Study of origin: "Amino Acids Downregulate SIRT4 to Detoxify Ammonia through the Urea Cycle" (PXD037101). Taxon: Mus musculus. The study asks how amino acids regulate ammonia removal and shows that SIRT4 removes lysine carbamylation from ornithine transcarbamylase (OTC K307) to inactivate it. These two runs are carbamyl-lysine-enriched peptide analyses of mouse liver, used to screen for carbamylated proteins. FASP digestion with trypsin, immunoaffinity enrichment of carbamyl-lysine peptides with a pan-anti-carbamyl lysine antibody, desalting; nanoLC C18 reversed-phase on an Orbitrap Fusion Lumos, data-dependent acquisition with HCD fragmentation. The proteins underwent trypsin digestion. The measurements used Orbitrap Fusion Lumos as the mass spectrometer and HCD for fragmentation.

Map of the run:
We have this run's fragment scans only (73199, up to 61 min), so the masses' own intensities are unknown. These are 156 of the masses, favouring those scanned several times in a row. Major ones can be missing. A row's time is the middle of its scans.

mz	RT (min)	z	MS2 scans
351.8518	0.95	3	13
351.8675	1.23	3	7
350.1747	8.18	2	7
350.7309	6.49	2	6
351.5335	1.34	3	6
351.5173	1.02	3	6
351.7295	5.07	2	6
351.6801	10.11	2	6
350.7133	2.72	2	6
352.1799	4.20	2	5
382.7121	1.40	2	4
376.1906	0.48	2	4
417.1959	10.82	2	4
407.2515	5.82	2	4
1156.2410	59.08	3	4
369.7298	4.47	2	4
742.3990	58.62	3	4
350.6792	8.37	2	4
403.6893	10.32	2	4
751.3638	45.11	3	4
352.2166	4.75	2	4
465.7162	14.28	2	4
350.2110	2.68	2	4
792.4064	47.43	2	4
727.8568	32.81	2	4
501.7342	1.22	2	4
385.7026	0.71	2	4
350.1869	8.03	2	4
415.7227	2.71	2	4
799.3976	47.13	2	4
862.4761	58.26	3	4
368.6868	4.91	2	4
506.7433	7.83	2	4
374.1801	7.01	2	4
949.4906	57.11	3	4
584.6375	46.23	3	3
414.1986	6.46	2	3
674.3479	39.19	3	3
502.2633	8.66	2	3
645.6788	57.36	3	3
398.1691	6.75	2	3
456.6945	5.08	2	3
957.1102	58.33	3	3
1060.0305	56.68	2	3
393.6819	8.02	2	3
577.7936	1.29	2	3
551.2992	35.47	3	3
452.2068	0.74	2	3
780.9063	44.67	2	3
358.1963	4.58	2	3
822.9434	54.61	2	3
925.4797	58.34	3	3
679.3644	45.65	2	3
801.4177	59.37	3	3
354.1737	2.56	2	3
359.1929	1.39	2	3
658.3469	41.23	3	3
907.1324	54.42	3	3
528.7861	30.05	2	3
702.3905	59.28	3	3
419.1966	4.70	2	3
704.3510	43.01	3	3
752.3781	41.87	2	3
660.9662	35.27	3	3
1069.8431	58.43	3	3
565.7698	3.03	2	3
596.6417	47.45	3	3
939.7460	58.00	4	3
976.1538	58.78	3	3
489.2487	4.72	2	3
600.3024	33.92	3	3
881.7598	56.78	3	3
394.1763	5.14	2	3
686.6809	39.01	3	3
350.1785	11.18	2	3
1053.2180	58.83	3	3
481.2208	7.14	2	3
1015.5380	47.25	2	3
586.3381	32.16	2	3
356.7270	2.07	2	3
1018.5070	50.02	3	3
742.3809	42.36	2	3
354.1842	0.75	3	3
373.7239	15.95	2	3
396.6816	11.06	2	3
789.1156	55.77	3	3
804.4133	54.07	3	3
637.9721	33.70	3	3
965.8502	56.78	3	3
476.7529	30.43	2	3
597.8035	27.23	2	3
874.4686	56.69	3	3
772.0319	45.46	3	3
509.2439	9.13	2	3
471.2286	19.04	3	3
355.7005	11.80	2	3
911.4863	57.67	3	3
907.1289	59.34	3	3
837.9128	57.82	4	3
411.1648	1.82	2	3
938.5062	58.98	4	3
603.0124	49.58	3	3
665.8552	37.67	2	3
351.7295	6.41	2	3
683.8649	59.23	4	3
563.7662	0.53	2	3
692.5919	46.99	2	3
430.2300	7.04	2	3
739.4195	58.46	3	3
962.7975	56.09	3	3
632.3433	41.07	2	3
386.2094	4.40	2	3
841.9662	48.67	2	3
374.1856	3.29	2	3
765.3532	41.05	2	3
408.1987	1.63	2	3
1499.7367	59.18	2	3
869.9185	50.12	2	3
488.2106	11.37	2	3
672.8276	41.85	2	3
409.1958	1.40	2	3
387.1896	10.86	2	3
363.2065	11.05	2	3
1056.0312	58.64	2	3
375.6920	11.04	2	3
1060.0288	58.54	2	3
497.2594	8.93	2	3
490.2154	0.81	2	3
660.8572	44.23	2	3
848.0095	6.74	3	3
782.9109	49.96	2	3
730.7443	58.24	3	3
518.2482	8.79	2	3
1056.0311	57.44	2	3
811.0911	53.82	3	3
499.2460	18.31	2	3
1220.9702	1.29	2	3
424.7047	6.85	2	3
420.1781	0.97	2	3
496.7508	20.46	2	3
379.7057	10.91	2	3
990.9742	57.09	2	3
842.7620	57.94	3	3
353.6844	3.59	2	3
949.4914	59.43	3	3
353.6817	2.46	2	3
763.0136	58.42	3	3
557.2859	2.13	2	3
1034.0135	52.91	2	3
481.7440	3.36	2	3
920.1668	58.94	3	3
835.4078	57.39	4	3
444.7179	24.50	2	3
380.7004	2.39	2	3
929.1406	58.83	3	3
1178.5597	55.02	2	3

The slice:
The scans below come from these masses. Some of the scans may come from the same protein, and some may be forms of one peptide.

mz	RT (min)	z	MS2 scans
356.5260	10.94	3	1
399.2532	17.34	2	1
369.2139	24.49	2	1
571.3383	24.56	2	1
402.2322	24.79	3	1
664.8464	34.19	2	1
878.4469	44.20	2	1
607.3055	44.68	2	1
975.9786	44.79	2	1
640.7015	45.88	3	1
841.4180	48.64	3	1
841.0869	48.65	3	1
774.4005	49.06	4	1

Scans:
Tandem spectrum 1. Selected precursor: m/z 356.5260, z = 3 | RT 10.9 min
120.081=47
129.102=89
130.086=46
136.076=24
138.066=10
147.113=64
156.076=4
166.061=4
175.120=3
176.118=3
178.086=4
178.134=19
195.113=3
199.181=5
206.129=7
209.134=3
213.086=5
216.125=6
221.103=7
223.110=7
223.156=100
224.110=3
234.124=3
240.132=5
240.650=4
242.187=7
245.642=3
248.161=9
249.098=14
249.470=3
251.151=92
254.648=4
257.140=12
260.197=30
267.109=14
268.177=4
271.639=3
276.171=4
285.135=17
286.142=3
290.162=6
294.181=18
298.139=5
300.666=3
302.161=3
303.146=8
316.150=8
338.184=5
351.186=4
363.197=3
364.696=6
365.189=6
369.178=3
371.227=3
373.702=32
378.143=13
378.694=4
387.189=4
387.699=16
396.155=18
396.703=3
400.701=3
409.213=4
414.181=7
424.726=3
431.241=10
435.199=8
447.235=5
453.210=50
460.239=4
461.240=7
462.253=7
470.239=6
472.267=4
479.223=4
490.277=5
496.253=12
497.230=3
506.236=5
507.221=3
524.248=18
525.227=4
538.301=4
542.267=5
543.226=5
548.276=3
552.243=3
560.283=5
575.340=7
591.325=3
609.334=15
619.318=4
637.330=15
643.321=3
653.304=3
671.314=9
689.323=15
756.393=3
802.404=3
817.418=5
Suggested sequence: HLKEEHFK
How sure: 99%
Not ruled out: -
From: 3-oxoacyl-[acyl-carrier-protein] reductase (Cbr4, Q91VT4)
Annotation:
mz,ion
147.113,y1
294.181,y2
431.241,y3
216.125,y3++
560.283,y4
689.323,y5
817.418,y6
409.213,y6++
251.151,b2
254.648,b4++
637.330,b5
387.699,b6++
129.102,y1-H2O
130.086,y1-NH3
276.171,y2-H2O
542.267,y4-H2O
271.639,y4-H2O++
671.314,y5-H2O
400.701,y6-NH3++
490.277,b4-H2O
245.642,b4-H2O++
619.318,b5-H2O
378.694,b6-H2O++
223.156,a2
609.334,a5
242.187,int. LK
249.098,int. EH-H2O
257.140,int. HF-CO
267.109,int. EH
285.135,int. HF
369.178,int. KEE-H2O
371.227,int. LKE
378.143,int. EEH-H2O
387.189,int. KEE
396.155,int. EEH
414.181,int. EHF
524.248,int. KEEH
120.081,Imm-F

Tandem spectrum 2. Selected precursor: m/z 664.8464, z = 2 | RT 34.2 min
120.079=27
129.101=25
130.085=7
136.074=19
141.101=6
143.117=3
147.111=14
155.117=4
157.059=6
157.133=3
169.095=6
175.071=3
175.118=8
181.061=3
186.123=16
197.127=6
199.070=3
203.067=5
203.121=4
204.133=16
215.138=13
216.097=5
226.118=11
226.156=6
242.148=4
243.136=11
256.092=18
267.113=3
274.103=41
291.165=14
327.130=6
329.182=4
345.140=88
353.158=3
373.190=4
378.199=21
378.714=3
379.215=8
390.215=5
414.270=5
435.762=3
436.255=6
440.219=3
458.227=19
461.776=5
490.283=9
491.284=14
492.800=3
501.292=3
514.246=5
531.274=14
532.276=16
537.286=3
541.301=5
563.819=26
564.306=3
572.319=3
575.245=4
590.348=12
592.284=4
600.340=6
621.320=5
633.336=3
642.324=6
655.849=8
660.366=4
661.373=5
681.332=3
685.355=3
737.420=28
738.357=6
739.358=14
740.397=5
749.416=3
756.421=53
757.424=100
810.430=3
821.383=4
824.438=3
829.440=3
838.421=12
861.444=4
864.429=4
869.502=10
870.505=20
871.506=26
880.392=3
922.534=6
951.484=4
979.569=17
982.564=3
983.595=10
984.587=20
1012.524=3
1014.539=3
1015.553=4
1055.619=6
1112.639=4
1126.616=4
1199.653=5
Suggested sequence: SDFGK(cam)FVLSSGK
How sure: 90%
Not ruled out: -
From: Calreticulin (Calr, P14211)
Annotation:
mz,ion
147.111,y1
204.133,y2
291.165,y3
378.199,y4
491.284,y5
590.348,y6
737.420,y7
922.534,y8
461.776,y8++
979.569,y9
490.283,y9++
1126.616,y10
563.819,y10++
621.320,y11++
203.067,b2
592.284,b5
838.421,b7
951.484,b8
129.101,y1-H2O
130.085,y1-NH3
186.123,y2-H2O
575.245,b5-NH3
821.383,b7-NH3
175.071,a2
655.849,prec-H2O++
390.215,int. FGK(cam)
537.286,int. FGK(cam)F
120.079,Imm-F

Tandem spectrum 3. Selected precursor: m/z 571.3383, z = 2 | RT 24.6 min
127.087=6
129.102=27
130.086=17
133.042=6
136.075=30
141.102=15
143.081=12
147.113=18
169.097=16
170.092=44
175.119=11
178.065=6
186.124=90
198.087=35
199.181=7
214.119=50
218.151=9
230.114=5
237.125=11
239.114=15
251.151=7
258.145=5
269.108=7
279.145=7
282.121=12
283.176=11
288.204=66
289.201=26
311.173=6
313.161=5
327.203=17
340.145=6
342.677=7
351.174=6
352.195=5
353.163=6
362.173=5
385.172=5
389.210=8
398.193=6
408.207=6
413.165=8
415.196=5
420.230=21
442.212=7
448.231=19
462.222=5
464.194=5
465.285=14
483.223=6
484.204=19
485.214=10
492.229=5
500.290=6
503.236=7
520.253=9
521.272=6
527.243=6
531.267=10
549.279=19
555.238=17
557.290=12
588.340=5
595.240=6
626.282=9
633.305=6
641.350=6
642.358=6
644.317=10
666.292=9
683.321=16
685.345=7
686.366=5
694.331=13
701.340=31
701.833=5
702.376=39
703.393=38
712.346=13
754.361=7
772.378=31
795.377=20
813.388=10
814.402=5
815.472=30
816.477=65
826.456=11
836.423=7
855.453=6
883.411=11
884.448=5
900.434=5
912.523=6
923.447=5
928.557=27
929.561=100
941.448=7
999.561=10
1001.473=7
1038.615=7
Suggested sequence: NVLINK(cam)DIR
How sure: 70%
Not ruled out: anything else 30%
From: Calreticulin (Calr, P14211), if the peptide is right
Annotation:
mz,ion
175.119,y1
288.204,y2
588.340,y4
815.472,y6
928.557,y7
214.119,b2
327.203,b3
186.124,a2
415.196,int. NK(cam)D

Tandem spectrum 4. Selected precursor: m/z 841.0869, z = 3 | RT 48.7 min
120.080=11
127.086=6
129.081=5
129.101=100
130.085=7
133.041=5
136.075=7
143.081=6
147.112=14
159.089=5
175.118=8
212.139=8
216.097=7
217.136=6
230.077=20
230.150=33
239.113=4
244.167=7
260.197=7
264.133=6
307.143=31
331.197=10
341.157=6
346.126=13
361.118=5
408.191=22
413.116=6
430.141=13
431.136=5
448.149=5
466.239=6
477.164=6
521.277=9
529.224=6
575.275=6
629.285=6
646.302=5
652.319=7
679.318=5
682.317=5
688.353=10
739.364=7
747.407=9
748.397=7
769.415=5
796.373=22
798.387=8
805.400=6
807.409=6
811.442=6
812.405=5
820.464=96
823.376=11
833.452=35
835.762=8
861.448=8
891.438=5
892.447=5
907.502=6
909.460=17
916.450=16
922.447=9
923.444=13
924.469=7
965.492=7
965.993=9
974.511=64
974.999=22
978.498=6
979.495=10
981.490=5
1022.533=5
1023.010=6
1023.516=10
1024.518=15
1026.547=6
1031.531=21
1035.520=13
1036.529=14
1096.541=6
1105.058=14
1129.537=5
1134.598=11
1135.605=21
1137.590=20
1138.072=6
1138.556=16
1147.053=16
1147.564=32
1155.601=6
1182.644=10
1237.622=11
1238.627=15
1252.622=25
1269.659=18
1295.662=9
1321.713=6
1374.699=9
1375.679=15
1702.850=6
Suggested sequence: TKTEDMISQLHTNLLGSMLTC(cam)K
How sure: 99%
Not ruled out: -
From: 3-oxoacyl-[acyl-carrier-protein] reductase (Cbr4, Q91VT4)
Annotation:
mz,ion
147.112,y1
307.143,y2
408.191,y3
521.277,y4
652.319,y5
796.373,y7
909.460,y8
1022.533,y9
1237.622,y11
1374.699,y12
1702.850,y15
807.409,y21+++
230.150,b2
331.197,b3
575.275,b5
1147.564,b10
129.101,y1-H2O
130.085,y1-NH3
891.438,y8-H2O
965.492,y17-NH3++
1023.010,y18-NH3++
212.139,b2-H2O
1129.537,b10-H2O
798.387,b14-NH3++
346.126,int. TED
466.239,int. SQLH
477.164,int. TEDM
133.041,Imm-C(cam)
892.447,y8-H2O iso1
965.993,y17-NH3++ iso1
1023.516,y18-NH3++ iso1
1238.627,y11 iso1

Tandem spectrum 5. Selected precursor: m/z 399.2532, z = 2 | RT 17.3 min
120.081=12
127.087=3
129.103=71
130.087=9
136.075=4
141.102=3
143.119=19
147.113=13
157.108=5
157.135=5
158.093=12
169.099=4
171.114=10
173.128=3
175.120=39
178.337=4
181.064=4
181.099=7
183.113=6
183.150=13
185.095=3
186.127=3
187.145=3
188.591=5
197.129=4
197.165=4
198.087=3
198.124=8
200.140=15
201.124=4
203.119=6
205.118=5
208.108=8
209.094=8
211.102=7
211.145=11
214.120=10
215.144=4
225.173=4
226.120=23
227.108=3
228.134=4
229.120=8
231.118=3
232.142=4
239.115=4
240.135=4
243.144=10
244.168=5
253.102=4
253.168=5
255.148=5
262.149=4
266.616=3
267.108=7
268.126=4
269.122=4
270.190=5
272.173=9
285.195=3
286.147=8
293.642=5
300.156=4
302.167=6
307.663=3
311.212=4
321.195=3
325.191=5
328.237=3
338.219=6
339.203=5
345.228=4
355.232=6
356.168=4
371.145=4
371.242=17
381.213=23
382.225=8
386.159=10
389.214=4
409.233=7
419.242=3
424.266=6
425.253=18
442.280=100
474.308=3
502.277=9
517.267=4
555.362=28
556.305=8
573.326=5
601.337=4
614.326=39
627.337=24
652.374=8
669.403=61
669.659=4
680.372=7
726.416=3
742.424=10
Suggested sequence: KNIPLGR
How sure: 99%
Not ruled out: -
From: 3-oxoacyl-[acyl-carrier-protein] reductase (Cbr4, Q91VT4)
Annotation:
mz,ion
175.120,y1
232.142,y2
345.228,y3
442.280,y4
555.362,y5
669.403,y6
243.144,b2
157.108,y1-H2O
158.093,y1-NH3
424.266,y4-H2O
425.253,y4-NH3
652.374,y6-NH3
226.120,b2-NH3
338.219,b3-H2O
339.203,b3-NH3
328.237,a3
325.191,int. NIP

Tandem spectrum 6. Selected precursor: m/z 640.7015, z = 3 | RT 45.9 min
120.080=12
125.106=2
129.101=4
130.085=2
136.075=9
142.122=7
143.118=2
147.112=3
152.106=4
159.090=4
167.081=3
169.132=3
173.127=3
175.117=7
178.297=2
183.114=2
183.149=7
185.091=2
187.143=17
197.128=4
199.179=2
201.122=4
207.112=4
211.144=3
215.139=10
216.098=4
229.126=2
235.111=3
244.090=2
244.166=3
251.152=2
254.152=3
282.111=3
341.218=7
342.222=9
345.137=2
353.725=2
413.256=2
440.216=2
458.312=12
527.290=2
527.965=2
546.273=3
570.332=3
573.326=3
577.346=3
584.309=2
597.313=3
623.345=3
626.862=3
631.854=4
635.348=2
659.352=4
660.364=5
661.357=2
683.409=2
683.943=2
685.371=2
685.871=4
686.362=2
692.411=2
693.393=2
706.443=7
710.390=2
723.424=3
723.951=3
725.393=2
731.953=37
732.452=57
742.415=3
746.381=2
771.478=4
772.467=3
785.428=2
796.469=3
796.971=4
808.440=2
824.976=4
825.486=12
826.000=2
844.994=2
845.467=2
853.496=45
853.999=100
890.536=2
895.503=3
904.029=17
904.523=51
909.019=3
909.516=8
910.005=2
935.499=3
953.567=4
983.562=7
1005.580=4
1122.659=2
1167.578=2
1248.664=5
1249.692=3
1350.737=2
Suggested sequence: LTGGEPLIRPDVVDIVAR
How sure: 99%
Not ruled out: -
From: Molybdenum cofactor biosynthesis protein 1 (Mocs1, Q5RKZ7)
Annotation:
mz,ion
175.117,y1
458.312,y4
573.326,y5
771.478,y7
983.562,y9
570.332,y10++
626.862,y11++
683.409,y12++
731.953,y13++
796.469,y14++
824.976,y15++
853.496,y16++
215.139,b2
229.126,y2-NH3
723.424,y13-NH3++
895.503,y17-NH3++
197.128,b2-H2O
254.152,b3-H2O
440.216,b5-H2O
187.143,a2
244.166,a3
216.098,int. TGG
692.411,int. PLIRPD
732.452,y13++ iso1
796.971,y14++ iso1

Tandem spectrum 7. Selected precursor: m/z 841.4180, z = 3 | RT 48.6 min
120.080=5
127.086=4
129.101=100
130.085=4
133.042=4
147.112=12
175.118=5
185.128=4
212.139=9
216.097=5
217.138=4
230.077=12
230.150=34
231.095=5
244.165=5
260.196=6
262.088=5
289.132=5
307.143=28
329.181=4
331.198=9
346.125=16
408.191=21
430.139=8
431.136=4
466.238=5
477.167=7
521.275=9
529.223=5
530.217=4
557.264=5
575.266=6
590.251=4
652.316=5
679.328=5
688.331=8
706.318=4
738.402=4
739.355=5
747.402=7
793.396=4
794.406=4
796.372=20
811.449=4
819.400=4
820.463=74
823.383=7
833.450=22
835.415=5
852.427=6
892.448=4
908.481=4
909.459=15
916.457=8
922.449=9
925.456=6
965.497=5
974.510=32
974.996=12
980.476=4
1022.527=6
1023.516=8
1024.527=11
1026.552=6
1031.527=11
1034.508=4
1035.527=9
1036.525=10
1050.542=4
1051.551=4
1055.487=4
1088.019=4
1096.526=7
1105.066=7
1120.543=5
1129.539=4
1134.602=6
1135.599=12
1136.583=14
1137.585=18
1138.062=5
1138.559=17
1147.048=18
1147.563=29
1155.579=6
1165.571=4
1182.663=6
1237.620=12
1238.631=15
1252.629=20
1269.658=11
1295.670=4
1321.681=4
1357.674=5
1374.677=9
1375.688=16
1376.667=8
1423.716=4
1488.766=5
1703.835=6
Relative to scan 4, this peptide measures about 0.99 Da heavier. Recurring here: that scan's y1, y2, y3, y4, y5, y7, y8 and y9. Shifted by that mass: that scan's y11 to 1238.631, y12 to 1375.688, y15 to 1703.835.
Suggested sequence: TKTEDMISQLHTN(deam)LLGSMLTC(cam)K
How sure: 55%
Not ruled out: anything else 45%
From: 3-oxoacyl-[acyl-carrier-protein] reductase (Cbr4, Q91VT4), if the peptide is right
Annotation:
mz,ion
147.112,y1
307.143,y2
408.191,y3
521.275,y4
652.316,y5
739.355,y6
796.372,y7
909.459,y8
1022.527,y9
1137.585,y10
1238.631,y11
1375.688,y12
688.331,y12++
1488.766,y13
1703.835,y15
852.427,y15++
1096.526,y19++
1147.048,y20++
230.150,b2
331.198,b3
575.266,b5
706.318,b6
819.400,b7
1147.563,b10
892.448,b16++
129.101,y1-H2O
130.085,y1-NH3
289.132,y2-H2O
1120.543,y10-NH3
1357.674,y12-H2O
679.328,y12-H2O++
965.497,y17-H2O++
1088.019,y19-NH3++
1138.062,y20-H2O++
212.139,b2-H2O
557.264,b5-H2O
1129.539,b10-H2O
835.415,prec-H2O+++
329.181,int. ISQ
346.125,int. TED
466.238,int. SQLH
477.167,int. TEDM
133.042,Imm-C(cam)

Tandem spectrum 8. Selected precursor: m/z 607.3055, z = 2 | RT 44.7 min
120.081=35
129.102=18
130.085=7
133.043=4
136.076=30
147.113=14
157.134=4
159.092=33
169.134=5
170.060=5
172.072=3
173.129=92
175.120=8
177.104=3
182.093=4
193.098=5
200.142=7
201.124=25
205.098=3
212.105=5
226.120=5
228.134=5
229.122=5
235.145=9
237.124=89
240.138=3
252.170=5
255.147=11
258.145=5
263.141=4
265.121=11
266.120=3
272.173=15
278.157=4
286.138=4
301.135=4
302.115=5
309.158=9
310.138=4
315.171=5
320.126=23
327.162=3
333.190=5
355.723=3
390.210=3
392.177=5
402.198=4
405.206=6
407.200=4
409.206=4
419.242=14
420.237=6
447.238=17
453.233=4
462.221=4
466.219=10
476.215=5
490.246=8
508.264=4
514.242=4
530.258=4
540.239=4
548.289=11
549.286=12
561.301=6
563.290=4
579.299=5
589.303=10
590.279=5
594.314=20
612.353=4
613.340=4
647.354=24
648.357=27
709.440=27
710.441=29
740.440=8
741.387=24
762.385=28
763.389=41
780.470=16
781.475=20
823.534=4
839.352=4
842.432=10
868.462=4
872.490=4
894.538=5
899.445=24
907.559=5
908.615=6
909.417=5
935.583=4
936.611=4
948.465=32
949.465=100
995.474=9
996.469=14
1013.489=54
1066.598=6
Suggested sequence: SINGTFFGGWK
How sure: 99%
Not ruled out: -
From: All-trans-retinol dehydrogenase [NAD(+)] ADH4 (Adh4, Q9QYY9)
Annotation:
mz,ion
147.113,y1
333.190,y2
390.210,y3
447.238,y4
594.314,y5
842.432,y7
899.445,y8
1013.489,y9
201.124,b2
315.171,b3
129.102,y1-H2O
130.085,y1-NH3
995.474,y9-H2O
996.469,y9-NH3
173.129,a2
120.081,Imm-F
159.092,Imm-W

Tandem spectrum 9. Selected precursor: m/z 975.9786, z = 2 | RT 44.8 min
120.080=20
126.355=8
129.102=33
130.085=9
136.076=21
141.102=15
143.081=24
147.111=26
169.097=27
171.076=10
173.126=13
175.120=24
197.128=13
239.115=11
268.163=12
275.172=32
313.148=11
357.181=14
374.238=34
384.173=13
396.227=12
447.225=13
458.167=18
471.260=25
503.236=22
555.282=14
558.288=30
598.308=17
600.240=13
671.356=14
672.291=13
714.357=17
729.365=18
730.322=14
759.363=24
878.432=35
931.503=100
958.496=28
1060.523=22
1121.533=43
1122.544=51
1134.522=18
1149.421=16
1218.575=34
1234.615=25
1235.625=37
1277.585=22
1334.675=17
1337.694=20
Suggested sequence: AAVDC(cam)TVLGWGSC(cam)TVVGAK
How sure: 90%
Not ruled out: -
From: All-trans-retinol dehydrogenase [NAD(+)] ADH4 (Adh4, Q9QYY9)
Annotation:
mz,ion
147.111,y1
275.172,y3
374.238,y4
878.432,y9
1121.533,y11
1234.615,y12
143.081,b2
357.181,b4
129.102,y1-H2O
130.085,y1-NH3
600.240,b6-H2O
1122.544,y11 iso1
1235.625,y12 iso1

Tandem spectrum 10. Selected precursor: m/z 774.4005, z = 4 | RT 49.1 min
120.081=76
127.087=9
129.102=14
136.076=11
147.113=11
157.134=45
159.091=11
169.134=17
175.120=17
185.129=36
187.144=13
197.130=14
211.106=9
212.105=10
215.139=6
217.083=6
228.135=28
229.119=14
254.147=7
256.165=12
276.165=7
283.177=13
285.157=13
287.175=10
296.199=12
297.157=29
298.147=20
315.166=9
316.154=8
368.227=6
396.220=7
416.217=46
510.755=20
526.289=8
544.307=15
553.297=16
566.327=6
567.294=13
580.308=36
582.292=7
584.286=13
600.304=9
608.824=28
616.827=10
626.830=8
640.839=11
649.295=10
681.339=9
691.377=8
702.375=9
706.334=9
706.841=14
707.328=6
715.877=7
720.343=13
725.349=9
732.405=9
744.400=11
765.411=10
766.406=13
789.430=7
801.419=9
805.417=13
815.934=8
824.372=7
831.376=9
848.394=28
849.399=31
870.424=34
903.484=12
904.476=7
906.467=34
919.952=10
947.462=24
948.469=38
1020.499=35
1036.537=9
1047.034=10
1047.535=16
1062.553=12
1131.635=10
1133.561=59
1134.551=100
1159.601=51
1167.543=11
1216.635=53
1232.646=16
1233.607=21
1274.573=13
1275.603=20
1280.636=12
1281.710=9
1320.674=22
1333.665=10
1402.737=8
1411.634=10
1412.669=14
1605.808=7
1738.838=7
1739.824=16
Suggested sequence: ALFPVVLGHEC(cam)AGIVESVGPGVTNFKPGDK
How sure: 90%
Not ruled out: -
From: All-trans-retinol dehydrogenase [NAD(+)] ADH4 (Adh4, Q9QYY9)
Annotation:
mz,ion
147.113,y1
416.217,y4
544.307,y5
691.377,y6
805.417,y7
906.467,y8
1062.553,y10
1159.601,y11
580.308,y11++
1216.635,y12
608.824,y12++
1402.737,y14
766.406,y15++
815.934,y16++
1333.665,y26++
185.129,b2
129.102,y1-H2O
526.289,y5-H2O
600.304,y12-NH3++
1036.537,b21-H2O++
157.134,a2
212.105,int. GPG
283.177,int. KPG
296.199,int. PVV
297.157,int. VTN-H2O
315.166,int. VTN
120.081,Imm-F

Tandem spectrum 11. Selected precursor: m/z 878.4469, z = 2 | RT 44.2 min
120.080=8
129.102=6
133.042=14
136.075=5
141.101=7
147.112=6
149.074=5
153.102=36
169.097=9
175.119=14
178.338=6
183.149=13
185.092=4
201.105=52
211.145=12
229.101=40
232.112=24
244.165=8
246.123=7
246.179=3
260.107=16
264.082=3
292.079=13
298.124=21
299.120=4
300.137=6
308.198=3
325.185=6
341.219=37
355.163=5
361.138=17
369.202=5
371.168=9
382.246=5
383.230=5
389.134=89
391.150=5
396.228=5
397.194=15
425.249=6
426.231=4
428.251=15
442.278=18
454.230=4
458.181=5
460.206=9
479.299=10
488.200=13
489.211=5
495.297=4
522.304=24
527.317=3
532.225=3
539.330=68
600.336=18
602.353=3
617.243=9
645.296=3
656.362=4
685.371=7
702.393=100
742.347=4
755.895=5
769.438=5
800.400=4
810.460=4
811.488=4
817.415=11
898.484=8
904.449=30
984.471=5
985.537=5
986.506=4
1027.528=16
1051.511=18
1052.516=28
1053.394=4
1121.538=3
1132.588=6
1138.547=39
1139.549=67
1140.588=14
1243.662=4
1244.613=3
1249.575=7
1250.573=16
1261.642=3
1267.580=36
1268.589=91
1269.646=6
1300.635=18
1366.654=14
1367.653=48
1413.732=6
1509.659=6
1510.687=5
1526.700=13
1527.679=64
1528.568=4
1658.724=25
Suggested sequence: TGSPLC(cam)IEEIEVSPPK
How sure: 90%
Not ruled out: -
From: All-trans-retinol dehydrogenase [NAD(+)] ADH4 (Adh4, Q9QYY9)
Annotation:
mz,ion
147.112,y1
244.165,y2
341.219,y3
428.251,y4
527.317,y5
656.362,y6
769.438,y7
898.484,y8
1027.528,y9
1300.635,y11
1413.732,y12
755.895,y13++
129.102,y1-H2O
133.042,Imm-C(cam)

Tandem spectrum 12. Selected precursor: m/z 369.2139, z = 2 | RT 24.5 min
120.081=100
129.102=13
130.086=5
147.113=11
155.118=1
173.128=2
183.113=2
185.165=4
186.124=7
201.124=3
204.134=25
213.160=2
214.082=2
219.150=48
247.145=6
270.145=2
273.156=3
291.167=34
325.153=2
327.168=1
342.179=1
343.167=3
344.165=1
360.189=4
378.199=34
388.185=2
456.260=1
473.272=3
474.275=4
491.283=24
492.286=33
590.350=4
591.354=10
Against scan 2, the neutral mass is about 591.26 Da lighter. Shared peaks include that scan's y1, y2, y3, y4, y5 and y6.
Suggested sequence: FVLSSGK
How sure: 99%
Not ruled out: -
From: Calreticulin (Calr, P14211)
Annotation:
mz,ion
147.113,y1
204.134,y2
291.167,y3
378.199,y4
491.283,y5
590.350,y6
247.145,b2
129.102,y1-H2O
130.086,y1-NH3
186.124,y2-H2O
273.156,y3-H2O
360.189,y4-H2O
473.272,y5-H2O
219.150,a2
173.128,int. LS-CO
183.113,int. LS-H2O
185.165,int. VL-CO
201.124,int. LS
213.160,int. VL
120.081,Imm-F

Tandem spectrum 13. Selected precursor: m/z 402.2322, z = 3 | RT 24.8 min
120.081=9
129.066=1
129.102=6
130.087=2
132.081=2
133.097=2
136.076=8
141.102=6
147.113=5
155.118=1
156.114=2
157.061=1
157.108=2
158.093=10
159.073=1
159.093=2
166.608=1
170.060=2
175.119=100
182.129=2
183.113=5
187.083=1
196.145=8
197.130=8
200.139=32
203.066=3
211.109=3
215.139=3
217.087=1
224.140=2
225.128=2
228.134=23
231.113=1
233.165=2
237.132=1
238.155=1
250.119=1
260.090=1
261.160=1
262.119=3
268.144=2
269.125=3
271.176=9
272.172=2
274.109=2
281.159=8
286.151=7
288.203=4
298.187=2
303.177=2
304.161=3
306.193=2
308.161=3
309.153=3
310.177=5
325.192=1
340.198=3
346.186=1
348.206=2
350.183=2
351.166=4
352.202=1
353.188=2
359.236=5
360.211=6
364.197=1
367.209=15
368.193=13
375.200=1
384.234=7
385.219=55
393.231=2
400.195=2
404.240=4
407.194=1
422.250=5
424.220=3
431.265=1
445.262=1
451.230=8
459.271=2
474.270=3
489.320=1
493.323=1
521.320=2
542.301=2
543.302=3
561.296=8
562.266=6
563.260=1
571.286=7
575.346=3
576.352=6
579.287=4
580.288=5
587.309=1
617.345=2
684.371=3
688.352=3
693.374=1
Suggested sequence: K(cam)VHVIFNYK
How sure: 20%
Not ruled out: KVH(cam)VIFNYK 15%; anything else 65%
From: Calreticulin (Calr, P14211), if the peptide is right
Annotation under the best match:
mz,ion
147.113,y1
310.177,y2
424.220,y3
571.286,y4
286.151,y4++
684.371,y5
422.250,b3
521.320,b4
261.160,b4++
129.102,y1-H2O
130.087,y1-NH3
407.194,y3-NH3
404.240,b3-H2O
493.323,a4
120.081,Imm-F
136.076,Imm-Y

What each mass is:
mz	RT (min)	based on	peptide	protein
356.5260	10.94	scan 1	HLKEEHFK	Cbr4
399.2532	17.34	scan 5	KNIPLGR	Cbr4
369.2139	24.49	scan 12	FVLSSGK	Calr
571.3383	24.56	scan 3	NVLINK(cam)DIR (uncertain)	Calr, if the peptide is right
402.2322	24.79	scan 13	K(cam)VHVIFNYK (only a guess)	Calr, if the peptide is right
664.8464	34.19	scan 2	SDFGK(cam)FVLSSGK	Calr
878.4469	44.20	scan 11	TGSPLC(cam)IEEIEVSPPK	Adh4
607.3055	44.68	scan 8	SINGTFFGGWK	Adh4
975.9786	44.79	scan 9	AAVDC(cam)TVLGWGSC(cam)TVVGAK	Adh4
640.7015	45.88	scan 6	LTGGEPLIRPDVVDIVAR	Mocs1
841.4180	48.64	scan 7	TKTEDMISQLHTN(deam)LLGSMLTC(cam)K (uncertain)	Cbr4, if the peptide is right
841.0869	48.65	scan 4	TKTEDMISQLHTNLLGSMLTC(cam)K	Cbr4
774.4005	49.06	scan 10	ALFPVVLGHEC(cam)AGIVESVGPGVTNFKPGDK	Adh4

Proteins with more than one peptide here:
- Scans 1, 4 and 5: 3 peptides of 3-oxoacyl-[acyl-carrier-protein] reductase (Cbr4, Q91VT4). These scans cover residues 95-116 and 187-201 of its 236 residues. Scan 7 may belong here too.
- Scans 2 and 12: 2 peptides of Calreticulin (Calr, P14211). These scans cover residues 44-55 of its 416 residues. Scans 3 and 13 may belong here too.
- Scans 8, 9, 10 and 11: 4 peptides of All-trans-retinol dehydrogenase [NAD(+)] ADH4 (Adh4, Q9QYY9). These scans cover residues 18-33, 60-89, 282-300 and 316-326 of its 377 residues.